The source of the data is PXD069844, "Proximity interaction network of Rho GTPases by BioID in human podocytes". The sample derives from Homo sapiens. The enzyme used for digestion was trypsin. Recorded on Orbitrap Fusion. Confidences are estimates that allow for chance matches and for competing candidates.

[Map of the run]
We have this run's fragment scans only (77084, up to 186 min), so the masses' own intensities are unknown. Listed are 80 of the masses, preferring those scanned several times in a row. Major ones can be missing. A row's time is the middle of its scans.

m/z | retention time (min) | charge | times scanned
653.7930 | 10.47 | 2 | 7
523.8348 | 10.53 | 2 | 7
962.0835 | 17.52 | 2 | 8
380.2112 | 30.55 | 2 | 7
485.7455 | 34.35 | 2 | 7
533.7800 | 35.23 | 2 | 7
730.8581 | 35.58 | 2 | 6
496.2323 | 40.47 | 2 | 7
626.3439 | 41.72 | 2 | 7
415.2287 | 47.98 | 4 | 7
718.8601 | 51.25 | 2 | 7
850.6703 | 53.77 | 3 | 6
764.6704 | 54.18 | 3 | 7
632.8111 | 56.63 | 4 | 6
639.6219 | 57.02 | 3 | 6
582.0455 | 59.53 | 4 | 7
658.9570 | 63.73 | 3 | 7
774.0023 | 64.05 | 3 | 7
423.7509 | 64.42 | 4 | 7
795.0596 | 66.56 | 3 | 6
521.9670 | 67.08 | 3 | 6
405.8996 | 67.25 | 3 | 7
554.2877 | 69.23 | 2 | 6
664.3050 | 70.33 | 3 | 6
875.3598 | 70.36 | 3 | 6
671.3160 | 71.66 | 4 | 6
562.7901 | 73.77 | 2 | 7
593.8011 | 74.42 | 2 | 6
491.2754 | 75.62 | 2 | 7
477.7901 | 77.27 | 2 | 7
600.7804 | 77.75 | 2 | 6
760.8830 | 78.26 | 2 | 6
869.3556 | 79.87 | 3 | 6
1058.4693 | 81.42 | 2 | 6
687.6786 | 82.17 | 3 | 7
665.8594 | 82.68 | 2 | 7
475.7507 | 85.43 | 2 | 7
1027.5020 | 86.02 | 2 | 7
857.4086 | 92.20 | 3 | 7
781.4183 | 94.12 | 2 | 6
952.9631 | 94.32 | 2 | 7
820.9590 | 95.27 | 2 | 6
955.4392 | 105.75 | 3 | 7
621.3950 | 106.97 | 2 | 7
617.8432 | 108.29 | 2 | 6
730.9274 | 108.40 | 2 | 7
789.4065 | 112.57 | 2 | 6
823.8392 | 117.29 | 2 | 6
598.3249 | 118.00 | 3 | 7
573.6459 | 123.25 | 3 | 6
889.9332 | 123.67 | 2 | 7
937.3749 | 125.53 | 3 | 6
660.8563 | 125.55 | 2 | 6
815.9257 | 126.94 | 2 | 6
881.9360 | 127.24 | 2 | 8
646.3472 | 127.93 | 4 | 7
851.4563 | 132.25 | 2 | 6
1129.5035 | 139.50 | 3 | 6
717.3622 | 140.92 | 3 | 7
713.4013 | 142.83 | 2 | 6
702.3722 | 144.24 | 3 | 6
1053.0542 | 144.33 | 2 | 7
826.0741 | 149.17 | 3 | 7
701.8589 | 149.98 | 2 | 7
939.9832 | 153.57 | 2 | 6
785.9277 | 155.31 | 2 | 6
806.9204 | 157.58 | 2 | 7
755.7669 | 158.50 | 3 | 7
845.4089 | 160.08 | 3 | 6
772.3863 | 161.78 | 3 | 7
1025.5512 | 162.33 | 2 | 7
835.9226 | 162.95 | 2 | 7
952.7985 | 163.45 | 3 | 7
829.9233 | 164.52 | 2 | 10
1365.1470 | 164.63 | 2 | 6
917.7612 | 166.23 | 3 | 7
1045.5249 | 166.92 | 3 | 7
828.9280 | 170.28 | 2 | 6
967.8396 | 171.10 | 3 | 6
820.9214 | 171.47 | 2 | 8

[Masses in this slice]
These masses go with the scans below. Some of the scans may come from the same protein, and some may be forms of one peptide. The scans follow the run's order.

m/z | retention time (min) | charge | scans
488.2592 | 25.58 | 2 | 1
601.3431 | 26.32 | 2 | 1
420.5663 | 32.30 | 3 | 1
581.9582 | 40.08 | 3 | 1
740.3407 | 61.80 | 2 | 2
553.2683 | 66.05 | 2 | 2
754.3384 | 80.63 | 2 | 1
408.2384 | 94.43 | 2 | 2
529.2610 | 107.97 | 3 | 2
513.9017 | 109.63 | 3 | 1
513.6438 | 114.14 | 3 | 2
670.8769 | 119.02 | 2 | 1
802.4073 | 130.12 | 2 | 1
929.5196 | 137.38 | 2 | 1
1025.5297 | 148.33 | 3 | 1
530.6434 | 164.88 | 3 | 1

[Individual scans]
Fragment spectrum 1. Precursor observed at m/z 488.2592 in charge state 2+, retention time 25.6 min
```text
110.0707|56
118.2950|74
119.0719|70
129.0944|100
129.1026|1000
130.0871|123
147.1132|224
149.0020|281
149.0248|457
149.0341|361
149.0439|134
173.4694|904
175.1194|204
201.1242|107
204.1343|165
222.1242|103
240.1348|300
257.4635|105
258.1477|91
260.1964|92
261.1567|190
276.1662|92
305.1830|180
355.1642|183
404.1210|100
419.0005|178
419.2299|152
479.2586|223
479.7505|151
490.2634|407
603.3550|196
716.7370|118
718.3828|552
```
Labelled peaks: 147.1132 -> y1, 204.1343 -> y2, 305.1830 -> y3, 419.2299 -> y4, 490.2634 -> y5, 603.3550 -> y6, 718.3828 -> y7, 258.1477 -> b2, 129.1026 -> y1-H2O, 130.0871 -> y1-NH3, 240.1348 -> b2-H2O, 355.1642 -> b3-H2O, 479.2586 -> precursor-H2O++, 479.7505 -> precursor-NH3++
ID: EKDLANTGK
ID confidence: near certain, 99%
Alternatives: nothing close
From: Kinectin (KTN1, Q86UP2)

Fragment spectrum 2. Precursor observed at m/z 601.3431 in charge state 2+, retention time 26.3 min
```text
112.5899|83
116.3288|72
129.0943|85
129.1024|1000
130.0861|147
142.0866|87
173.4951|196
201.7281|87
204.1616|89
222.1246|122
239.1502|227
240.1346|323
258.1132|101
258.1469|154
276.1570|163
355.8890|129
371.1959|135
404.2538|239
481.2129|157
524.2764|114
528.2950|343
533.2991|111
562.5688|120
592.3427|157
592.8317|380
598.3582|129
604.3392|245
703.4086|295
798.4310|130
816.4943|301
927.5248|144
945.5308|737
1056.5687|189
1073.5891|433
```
Labelled peaks: 276.1570 -> y2, 404.2538 -> y3, 533.2991 -> y4, 604.3392 -> y5, 703.4086 -> y6, 816.4943 -> y7, 945.5308 -> y8, 1073.5891 -> y9, 598.3582 -> b5, 798.4310 -> b7, 528.2950 -> b9++, 129.1024 -> y1-H2O, 130.0861 -> y1-NH3, 258.1469 -> y2-H2O, 927.5248 -> y8-H2O, 1056.5687 -> y9-NH3, 239.1502 -> b2-H2O, 240.1346 -> b2-NH3, 592.3427 -> precursor-H2O++, 592.8317 -> precursor-NH3++, 371.1959 -> internal QEI
ID: KQEIVAEKEK
ID confidence: near certain, 99%
Alternatives: nothing close
From: Coronin-1C (CORO1C, Q9ULV4)

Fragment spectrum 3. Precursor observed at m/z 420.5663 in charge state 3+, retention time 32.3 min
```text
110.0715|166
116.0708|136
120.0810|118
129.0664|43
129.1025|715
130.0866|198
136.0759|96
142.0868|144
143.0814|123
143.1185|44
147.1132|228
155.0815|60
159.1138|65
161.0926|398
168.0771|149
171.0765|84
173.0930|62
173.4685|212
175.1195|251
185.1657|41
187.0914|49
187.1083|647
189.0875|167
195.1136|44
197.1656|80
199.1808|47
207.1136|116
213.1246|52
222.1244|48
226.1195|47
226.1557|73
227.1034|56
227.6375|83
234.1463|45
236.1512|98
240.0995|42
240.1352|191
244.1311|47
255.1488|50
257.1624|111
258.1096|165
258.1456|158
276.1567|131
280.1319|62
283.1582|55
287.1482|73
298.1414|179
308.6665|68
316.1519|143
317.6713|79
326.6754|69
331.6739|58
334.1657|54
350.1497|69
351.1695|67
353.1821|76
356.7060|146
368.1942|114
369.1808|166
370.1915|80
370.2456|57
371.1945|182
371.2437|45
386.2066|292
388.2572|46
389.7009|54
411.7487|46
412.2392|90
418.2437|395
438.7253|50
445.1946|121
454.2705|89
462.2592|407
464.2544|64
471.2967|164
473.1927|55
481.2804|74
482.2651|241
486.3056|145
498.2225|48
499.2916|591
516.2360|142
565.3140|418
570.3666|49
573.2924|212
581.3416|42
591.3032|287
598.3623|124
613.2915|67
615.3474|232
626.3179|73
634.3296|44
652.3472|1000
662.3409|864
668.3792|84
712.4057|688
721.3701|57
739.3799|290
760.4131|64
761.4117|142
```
Relative to scan 2, the neutral mass is about 58.01 Da heavier. Shared peaks include that scan's b5 and y2. Moved by the same mass: scan 2's y3 to 462.2592, y4 to 591.3032, y5 to 662.3409, y6 to 761.4117.
Labelled peaks: 147.1132 -> y1, 276.1567 -> y2, 462.2592 -> y3, 591.3032 -> y4, 662.3409 -> y5, 331.6739 -> y5++, 761.4117 -> y6, 257.1624 -> b2, 386.2066 -> b3, 499.2916 -> b4, 598.3623 -> b5, 129.1025 -> y1-H2O, 130.0866 -> y1-NH3, 258.1456 -> y2-H2O, 573.2924 -> y4-H2O, 287.1482 -> y4-H2O++, 240.1352 -> b2-NH3, 120.0810 -> b2-H2O++, 368.1942 -> b3-H2O, 369.1808 -> b3-NH3, 481.2804 -> b4-H2O, 482.2651 -> b4-NH3, 471.2967 -> a4, 570.3666 -> a5, 353.1821 -> internal QEI-H2O, 371.1945 -> internal QEI, 445.1946 -> internal EK[+58.0055]E, 516.2360 -> internal AEK[+58.0055]E
ID: KQEIVAEK[+58.0055]EK
ID confidence: likely, 75%
Alternatives: none of these - long shot, 25%
From: Coronin-1C (CORO1C, Q9ULV4), if the peptide is right

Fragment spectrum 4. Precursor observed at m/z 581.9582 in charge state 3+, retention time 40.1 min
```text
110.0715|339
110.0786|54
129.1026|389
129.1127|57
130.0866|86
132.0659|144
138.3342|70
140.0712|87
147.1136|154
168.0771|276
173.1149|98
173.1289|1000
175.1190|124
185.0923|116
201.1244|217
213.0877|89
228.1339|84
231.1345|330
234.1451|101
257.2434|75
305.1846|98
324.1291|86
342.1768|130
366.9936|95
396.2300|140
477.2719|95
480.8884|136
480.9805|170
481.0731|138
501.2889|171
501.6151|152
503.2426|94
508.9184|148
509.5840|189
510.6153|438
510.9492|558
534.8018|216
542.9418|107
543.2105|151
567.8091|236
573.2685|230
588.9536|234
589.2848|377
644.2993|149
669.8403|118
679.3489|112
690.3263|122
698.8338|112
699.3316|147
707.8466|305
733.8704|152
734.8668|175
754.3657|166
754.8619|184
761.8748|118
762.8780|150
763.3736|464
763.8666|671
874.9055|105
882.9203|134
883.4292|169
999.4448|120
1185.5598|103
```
Labelled peaks: no assignments
ID: no confident match

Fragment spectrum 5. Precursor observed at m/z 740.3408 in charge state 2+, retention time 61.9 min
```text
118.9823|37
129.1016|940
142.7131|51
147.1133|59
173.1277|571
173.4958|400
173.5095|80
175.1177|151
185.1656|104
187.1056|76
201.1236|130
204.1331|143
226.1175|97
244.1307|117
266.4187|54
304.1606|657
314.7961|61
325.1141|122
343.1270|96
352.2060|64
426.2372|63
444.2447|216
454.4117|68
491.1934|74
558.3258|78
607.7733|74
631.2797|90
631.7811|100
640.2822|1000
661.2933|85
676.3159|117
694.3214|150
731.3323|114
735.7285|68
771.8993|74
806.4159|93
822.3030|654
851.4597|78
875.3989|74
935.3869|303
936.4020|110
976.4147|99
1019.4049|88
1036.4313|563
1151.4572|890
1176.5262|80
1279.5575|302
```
Labelled peaks: 175.1177 -> y1, 304.1606 -> y2, 661.2933 -> y5, 822.3030 -> y6, 935.3869 -> y7, 1036.4313 -> y8, 1151.4572 -> y9, 1279.5575 -> y10, 640.2822 -> y10++, 201.1236 -> b2, 444.2447 -> b4, 1176.5262 -> b10, 1019.4049 -> y8-NH3, 631.2797 -> y10-H2O++, 426.2372 -> b4-H2O, 173.1277 -> a2, 731.3323 -> precursor-H2O++, 244.1307 -> internal KD, 631.7811 -> y10-H2O++ isotope
ID: SIKDTIC[+58.0055]NQDER
ID confidence: near certain, 99%
Alternatives: nothing close
From: Coronin-1C (CORO1C, Q9ULV4)

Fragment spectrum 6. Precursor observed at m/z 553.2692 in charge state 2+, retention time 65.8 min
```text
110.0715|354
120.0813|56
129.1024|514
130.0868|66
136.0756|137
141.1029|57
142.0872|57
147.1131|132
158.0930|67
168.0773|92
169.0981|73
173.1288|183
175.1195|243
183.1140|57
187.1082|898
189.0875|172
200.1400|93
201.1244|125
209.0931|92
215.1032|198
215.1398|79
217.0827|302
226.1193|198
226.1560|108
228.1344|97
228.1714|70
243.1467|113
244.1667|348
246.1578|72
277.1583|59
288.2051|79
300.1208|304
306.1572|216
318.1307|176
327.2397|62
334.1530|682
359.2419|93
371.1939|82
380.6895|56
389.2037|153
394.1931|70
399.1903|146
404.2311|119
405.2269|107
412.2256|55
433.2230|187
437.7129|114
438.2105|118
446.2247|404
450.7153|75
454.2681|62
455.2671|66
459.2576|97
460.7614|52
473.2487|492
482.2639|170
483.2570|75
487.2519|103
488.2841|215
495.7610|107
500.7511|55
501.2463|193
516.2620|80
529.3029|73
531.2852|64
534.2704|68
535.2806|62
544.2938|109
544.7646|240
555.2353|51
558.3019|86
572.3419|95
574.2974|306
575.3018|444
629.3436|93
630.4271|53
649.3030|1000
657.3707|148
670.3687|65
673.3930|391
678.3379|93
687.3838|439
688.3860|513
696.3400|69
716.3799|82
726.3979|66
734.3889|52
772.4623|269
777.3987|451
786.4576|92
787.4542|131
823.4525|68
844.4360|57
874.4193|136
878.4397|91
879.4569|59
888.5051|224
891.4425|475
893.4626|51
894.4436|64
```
Labelled peaks: 175.1195 -> y1, 246.1578 -> y2, 359.2419 -> y3, 488.2841 -> y4, 649.3030 -> y5, 777.3987 -> y6, 389.2037 -> y6++, 891.4425 -> y7, 446.2247 -> y7++, 495.7610 -> y8++, 215.1032 -> b2, 158.0930 -> y1-NH3, 380.6895 -> y6-NH3++, 874.4193 -> y7-NH3, 437.7129 -> y7-NH3++, 487.2519 -> y8-NH3++, 187.1082 -> a2, 544.7646 -> precursor-NH3++, 438.2105 -> y7-NH3++ isotope
ID: DVNKC[+58.0055]EIAR
ID confidence: near certain, 99%
Alternatives: nothing close
From: Coronin-1C (CORO1C, Q9ULV4)

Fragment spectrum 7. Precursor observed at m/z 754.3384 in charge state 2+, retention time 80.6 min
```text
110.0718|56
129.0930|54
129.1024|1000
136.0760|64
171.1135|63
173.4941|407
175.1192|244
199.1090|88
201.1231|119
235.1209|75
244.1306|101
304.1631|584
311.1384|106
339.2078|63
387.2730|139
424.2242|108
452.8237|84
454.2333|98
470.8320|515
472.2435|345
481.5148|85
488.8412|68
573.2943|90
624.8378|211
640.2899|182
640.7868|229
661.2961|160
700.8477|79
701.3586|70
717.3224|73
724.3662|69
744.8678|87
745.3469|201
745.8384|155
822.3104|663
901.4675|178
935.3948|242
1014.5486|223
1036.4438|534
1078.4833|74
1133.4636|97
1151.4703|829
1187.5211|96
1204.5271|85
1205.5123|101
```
Against scan 5, the neutral mass is about 28.00 Da heavier. Recurring here: scan 5's y1, y2, y5, y6, y7, y8, y9 and y10++. Shifted by that mass: that scan's b4 to 472.2435, b10 to 1204.5271.
Labelled peaks: 175.1192 -> y1, 304.1631 -> y2, 661.2961 -> y5, 822.3104 -> y6, 935.3948 -> y7, 1036.4438 -> y8, 1151.4703 -> y9, 640.2899 -> y10++, 472.2435 -> b4, 573.2943 -> b5, 1204.5271 -> b10, 1133.4636 -> y9-H2O, 339.2078 -> b3-H2O, 454.2333 -> b4-H2O, 201.1231 -> a2, 745.3469 -> precursor-H2O++, 745.8384 -> precursor-NH3++, 244.1306 -> internal KD, 640.7868 -> y10++ isotope
ID: [+27.9949]-SIKDTIC[+58.0055]NQDER
ID confidence: likely, 80%
Alternatives: S[+27.9949]IKDTIC[+58.0055]NQDER - long shot, 10%
Localization is not certain.
From: Coronin-1C (CORO1C, Q9ULV4)

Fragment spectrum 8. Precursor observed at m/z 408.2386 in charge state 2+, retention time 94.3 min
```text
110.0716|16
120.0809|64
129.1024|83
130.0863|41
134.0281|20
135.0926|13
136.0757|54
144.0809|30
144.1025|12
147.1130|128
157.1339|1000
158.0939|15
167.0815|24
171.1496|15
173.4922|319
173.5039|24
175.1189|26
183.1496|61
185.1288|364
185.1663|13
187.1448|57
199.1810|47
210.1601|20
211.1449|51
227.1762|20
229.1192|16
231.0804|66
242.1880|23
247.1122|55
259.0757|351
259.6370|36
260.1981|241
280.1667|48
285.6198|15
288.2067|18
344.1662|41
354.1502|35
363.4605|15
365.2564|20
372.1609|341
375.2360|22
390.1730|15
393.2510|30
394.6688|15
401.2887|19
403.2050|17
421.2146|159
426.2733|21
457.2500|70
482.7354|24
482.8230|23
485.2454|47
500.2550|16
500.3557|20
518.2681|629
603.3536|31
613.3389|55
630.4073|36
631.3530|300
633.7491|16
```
Labelled peaks: 147.1130 -> y1, 260.1981 -> y2, 421.2146 -> y3, 518.2681 -> y4, 259.6370 -> y4++, 631.3530 -> y5, 185.1288 -> b2, 129.1024 -> y1-H2O, 130.0863 -> y1-NH3, 242.1880 -> y2-H2O, 403.2050 -> y3-H2O, 500.2550 -> y4-H2O, 157.1339 -> a2, 183.1496 -> internal LP-CO, 199.1810 -> internal IL-CO, 211.1449 -> internal LP, 227.1762 -> internal IL, 231.0804 -> internal PC[+58.0055]-CO, 259.0757 -> internal PC[+58.0055], 372.1609 -> internal LPC[+58.0055], 485.2454 -> internal ILPC[+58.0055]
ID: AILPC[+58.0055]IK
ID confidence: toss-up, 40%
Alternatives: AIIPC[+58.0055]IK - toss-up, 40%; none of these - long shot, 20%
These differ only by I and L, which have the same mass.
From: Eukaryotic initiation factor 4A-I (EIF4A1, P60842) (or a close relative)

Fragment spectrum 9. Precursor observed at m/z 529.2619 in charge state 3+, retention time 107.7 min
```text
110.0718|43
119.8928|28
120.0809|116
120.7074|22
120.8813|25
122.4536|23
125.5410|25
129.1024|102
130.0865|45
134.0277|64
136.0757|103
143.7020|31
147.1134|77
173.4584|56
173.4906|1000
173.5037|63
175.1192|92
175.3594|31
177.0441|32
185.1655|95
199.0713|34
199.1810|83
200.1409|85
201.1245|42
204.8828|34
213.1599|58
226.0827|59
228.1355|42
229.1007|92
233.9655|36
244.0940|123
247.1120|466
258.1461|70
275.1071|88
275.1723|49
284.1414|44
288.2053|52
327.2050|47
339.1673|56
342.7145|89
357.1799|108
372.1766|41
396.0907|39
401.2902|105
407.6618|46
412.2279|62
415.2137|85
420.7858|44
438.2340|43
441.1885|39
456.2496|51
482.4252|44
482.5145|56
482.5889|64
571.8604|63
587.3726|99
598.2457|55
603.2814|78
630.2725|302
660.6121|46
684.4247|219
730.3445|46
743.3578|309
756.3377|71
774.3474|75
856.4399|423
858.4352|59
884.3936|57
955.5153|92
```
Labelled peaks: 147.1134 -> y1, 275.1723 -> y2, 412.2279 -> y3, 630.2725 -> y5, 743.3578 -> y6, 372.1766 -> y6++, 856.4399 -> y7, 955.5153 -> y8, 275.1071 -> b2, 730.3445 -> b6, 129.1024 -> y1-H2O, 130.0865 -> y1-NH3, 258.1461 -> y2-NH3, 134.0277 -> a1, 247.1120 -> a2, 327.2050 -> internal NLV, 339.1673 -> internal LEN-H2O, 357.1799 -> internal LEN, 456.2496 -> internal ENLV, 110.0718 -> Imm-H
ID: C[+58.0055]LENLVIIC[+58.0055]GHQK
ID confidence: near certain, 99%
Alternatives: nothing close
From: Rho GTPase-activating protein 29 (ARHGAP29, Q52LW3)
Probably co-isolated: EFRPEDQPWLLR (3+, m/z 529.28): 175.1192 -> y1, 288.2053 -> y2, 401.2902 -> y3, 587.3726 -> y4, 684.4247 -> y5, 774.3474 -> b6

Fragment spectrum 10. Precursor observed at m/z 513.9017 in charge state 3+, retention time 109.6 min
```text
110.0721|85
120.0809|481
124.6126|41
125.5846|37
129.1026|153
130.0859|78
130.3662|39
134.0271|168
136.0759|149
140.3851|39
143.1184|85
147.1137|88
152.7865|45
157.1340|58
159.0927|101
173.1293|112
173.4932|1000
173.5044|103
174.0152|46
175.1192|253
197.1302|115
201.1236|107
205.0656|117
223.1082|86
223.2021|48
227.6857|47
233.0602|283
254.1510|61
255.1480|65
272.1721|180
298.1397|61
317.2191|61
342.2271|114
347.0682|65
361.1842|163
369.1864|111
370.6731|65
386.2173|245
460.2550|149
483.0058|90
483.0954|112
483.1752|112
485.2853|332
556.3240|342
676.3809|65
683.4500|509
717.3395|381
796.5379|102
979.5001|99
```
Labelled peaks: 175.1192 -> y1, 272.1721 -> y2, 386.2173 -> y3, 485.2853 -> y4, 556.3240 -> y5, 717.3395 -> y6, 201.1236 -> b2, 255.1480 -> y2-NH3, 173.1293 -> a2, 120.0809 -> Imm-F, 159.0927 -> Imm-W
ID: VTWDSSFC[+58.0055]AVNPR
ID confidence: near certain, 99%
Alternatives: nothing close
From: Coronin-1C (CORO1C, Q9ULV4)

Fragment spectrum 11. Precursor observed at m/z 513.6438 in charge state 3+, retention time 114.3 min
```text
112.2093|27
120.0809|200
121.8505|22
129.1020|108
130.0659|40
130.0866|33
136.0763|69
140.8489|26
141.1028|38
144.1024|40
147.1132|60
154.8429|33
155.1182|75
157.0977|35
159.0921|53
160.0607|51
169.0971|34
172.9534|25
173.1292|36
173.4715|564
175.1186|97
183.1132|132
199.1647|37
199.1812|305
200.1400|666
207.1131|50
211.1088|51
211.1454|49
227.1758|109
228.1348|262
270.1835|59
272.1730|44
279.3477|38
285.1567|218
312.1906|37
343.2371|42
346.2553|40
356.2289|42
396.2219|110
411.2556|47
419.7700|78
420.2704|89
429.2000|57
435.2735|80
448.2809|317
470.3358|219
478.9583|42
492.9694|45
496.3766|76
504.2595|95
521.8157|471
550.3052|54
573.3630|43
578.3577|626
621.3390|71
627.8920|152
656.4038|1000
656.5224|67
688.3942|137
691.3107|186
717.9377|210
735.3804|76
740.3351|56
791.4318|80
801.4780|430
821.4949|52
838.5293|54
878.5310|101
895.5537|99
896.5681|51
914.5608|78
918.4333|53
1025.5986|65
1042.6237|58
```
Labelled peaks: 175.1186 -> y1, 272.1730 -> y2, 838.5293 -> y7, 419.7700 -> y7++, 895.5537 -> y8, 448.2809 -> y8++, 1042.6237 -> y9, 521.8157 -> y9++, 578.3577 -> y10++, 627.8920 -> y11++, 656.4038 -> y12++, 228.1348 -> b2, 285.1567 -> b3, 411.2556 -> y7-NH3++, 878.5310 -> y8-NH3, 1025.5986 -> y9-NH3, 211.1088 -> b2-NH3, 200.1400 -> a2, 129.1020 -> internal GV-CO, 157.0977 -> internal GV, 199.1812 -> internal LI-CO, 227.1758 -> internal LI, 270.1835 -> internal LGV, 120.0809 -> Imm-F
ID: NLGVIFGPSLIRPR
ID confidence: near certain, 99%
Alternatives: nothing close
From: Rho GTPase-activating protein 29 (ARHGAP29, Q52LW3)

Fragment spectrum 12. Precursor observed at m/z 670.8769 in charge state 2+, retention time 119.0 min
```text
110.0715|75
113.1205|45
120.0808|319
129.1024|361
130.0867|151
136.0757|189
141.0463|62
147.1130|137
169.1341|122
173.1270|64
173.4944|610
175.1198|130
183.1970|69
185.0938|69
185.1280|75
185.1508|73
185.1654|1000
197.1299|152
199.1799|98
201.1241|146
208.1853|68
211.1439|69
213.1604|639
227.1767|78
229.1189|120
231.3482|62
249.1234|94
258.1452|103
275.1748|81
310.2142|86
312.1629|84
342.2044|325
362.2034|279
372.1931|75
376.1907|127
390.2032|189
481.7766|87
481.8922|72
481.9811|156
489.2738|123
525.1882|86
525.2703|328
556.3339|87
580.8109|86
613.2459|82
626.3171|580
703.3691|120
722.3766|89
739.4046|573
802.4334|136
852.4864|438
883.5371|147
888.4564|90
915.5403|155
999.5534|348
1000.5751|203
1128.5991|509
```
Labelled peaks: 147.1130 -> y1, 275.1748 -> y2, 362.2034 -> y3, 525.2703 -> y4, 626.3171 -> y5, 739.4046 -> y6, 852.4864 -> y7, 999.5534 -> y8, 1128.5991 -> y9, 213.1604 -> b2, 342.2044 -> b3, 489.2738 -> b4, 129.1024 -> y1-H2O, 130.0867 -> y1-NH3, 258.1452 -> y2-NH3, 722.3766 -> y6-NH3, 185.1654 -> a2, 199.1799 -> internal LI-CO, 201.1241 -> internal VE-CO, 227.1767 -> internal LI, 229.1189 -> internal VE, 372.1931 -> internal EFL-H2O, 376.1907 -> internal VEF, 390.2032 -> internal EFL, 120.0808 -> Imm-F, 136.0757 -> Imm-Y
ID: LVEFLITYSQK
ID confidence: near certain, 99%
Alternatives: nothing close
From: Rho GTPase-activating protein 29 (ARHGAP29, Q52LW3)

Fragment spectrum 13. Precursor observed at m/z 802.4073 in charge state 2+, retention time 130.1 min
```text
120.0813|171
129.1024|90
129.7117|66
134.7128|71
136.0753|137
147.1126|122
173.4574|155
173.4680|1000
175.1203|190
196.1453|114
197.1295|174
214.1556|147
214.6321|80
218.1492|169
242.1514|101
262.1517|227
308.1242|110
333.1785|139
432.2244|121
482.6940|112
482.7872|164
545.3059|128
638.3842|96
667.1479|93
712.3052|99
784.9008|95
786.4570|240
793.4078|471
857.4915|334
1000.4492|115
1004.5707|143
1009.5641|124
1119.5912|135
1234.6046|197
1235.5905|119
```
Labelled peaks: 175.1203 -> y1, 432.2244 -> y3, 545.3059 -> y4, 786.4570 -> y6, 857.4915 -> y7, 1004.5707 -> y8, 1119.5912 -> y9, 1234.6046 -> y10, 242.1514 -> b2, 214.1556 -> a2, 793.4078 -> precursor-H2O++, 120.0813 -> Imm-F
ID: QLQDDFAQLLQER
ID confidence: near certain, 99%
Alternatives: nothing close
From: Leucine zipper putative tumor suppressor 2 (LZTS2, Q9BRK4)

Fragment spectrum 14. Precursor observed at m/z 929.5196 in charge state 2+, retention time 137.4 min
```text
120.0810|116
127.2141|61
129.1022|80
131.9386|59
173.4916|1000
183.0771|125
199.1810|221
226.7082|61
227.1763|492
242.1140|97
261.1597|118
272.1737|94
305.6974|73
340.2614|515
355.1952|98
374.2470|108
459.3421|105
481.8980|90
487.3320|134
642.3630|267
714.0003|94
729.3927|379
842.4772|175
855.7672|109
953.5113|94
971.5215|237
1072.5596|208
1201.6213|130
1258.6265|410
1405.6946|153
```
Labelled peaks: 272.1737 -> y2, 642.3630 -> y6, 729.3927 -> y7, 842.4772 -> y8, 971.5215 -> y9, 1072.5596 -> y10, 1201.6213 -> y11, 1258.6265 -> y12, 1405.6946 -> y13, 227.1763 -> b2, 340.2614 -> b3, 953.5113 -> y9-H2O, 199.1810 -> a2, 261.1597 -> internal LF, 374.2470 -> internal LLF, 487.3320 -> internal LLLF, 120.0810 -> Imm-F
ID: ILLLFGETELSPTATPR
ID confidence: near certain, 99%
Alternatives: nothing close
From: NFATC2-interacting protein (NFATC2IP, Q8NCF5)

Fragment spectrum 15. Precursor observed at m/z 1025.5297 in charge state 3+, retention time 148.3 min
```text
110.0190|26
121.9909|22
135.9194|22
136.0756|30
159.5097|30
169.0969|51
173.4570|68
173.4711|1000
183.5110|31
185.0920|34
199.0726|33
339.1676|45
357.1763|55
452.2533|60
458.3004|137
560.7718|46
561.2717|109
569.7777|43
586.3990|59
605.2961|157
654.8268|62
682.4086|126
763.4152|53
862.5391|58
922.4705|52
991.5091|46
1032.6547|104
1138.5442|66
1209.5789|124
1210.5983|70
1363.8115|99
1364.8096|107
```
Labelled peaks: 458.3004 -> y4, 586.3990 -> y5, 862.5391 -> y7, 1032.6547 -> y9, 1363.8115 -> y12, 682.4086 -> y12++, 185.0920 -> b2, 357.1763 -> b4, 922.4705 -> b9, 1138.5442 -> b11, 569.7777 -> b11++, 1209.5789 -> b12, 605.2961 -> b12++, 654.8268 -> b13++, 339.1676 -> b4-H2O, 452.2533 -> b5-H2O, 560.7718 -> b11-H2O++, 169.0969 -> internal PA, 136.0756 -> Imm-Y, 1364.8096 -> y12 isotope
ID: [+42.0106]-AAATIVHDTSEAVELC[+58.0055]PAYGLYLKPITK
ID confidence: very likely, 90%
Alternatives: nothing close
From: A-kinase anchor protein 17A (AKAP17A, Q02040)

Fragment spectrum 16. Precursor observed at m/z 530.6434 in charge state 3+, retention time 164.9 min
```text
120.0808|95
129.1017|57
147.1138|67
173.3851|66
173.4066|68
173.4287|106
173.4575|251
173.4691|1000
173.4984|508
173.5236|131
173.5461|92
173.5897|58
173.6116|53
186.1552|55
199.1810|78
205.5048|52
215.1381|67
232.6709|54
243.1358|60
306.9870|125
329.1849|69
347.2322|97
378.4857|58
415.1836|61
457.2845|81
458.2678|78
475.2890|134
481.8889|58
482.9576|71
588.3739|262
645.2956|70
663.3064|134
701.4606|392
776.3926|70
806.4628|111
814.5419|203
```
Labelled peaks: 147.1138 -> y1, 347.2322 -> y3, 475.2890 -> y4, 588.3739 -> y5, 701.4606 -> y6, 814.5419 -> y7, 243.1358 -> b2, 415.1836 -> b4, 663.3064 -> b6, 776.3926 -> b7, 129.1017 -> y1-H2O, 457.2845 -> y4-H2O, 458.2678 -> y4-NH3, 645.2956 -> b6-H2O, 215.1381 -> a2, 329.1849 -> internal IQS, 120.0808 -> Imm-F
ID: LEGDTFLLLIQSLK
ID confidence: near certain, 99%
Alternatives: nothing close
From: Sperm-associated antigen 1 (SPAG1, Q07617)

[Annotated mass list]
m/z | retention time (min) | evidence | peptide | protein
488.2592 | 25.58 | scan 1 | EKDLANTGK | KTN1
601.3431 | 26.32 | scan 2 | KQEIVAEKEK | CORO1C
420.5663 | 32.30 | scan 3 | KQEIVAEK[+58.0055]EK (uncertain) | CORO1C, if the peptide is right
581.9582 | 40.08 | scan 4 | unassigned | -
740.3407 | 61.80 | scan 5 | SIKDTIC[+58.0055]NQDER | CORO1C
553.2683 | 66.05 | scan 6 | DVNKC[+58.0055]EIAR | CORO1C
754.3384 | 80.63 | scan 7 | [+27.9949]-SIKDTIC[+58.0055]NQDER (site uncertain) | CORO1C
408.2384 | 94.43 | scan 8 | AILPC[+58.0055]IK (I or L uncertain) | EIF4A1 (or a close relative)
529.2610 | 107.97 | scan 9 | C[+58.0055]LENLVIIC[+58.0055]GHQK | ARHGAP29
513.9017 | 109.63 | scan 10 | VTWDSSFC[+58.0055]AVNPR | CORO1C
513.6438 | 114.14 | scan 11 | NLGVIFGPSLIRPR | ARHGAP29
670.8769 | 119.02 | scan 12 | LVEFLITYSQK | ARHGAP29
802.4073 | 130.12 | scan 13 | QLQDDFAQLLQER | LZTS2
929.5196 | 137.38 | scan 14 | ILLLFGETELSPTATPR | NFATC2IP
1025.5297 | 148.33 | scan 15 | [+42.0106]-AAATIVHDTSEAVELC[+58.0055]PAYGLYLKPITK | AKAP17A
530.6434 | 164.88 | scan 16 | LEGDTFLLLIQSLK | SPAG1

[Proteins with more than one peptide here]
- Scans 2, 5, 6, 7 and 10: 4 peptides of Coronin-1C (CORO1C, Q9ULV4). These scans cover residues 32-44, 205-214, 326-334 and 450-461 of its 474 residues. Scan 3 may belong here too.
- Scans 9, 11 and 12: 3 peptides of Rho GTPase-activating protein 29 (ARHGAP29, Q52LW3). These scans cover residues 649-661, 841-854 and 874-884 of its 1261 residues.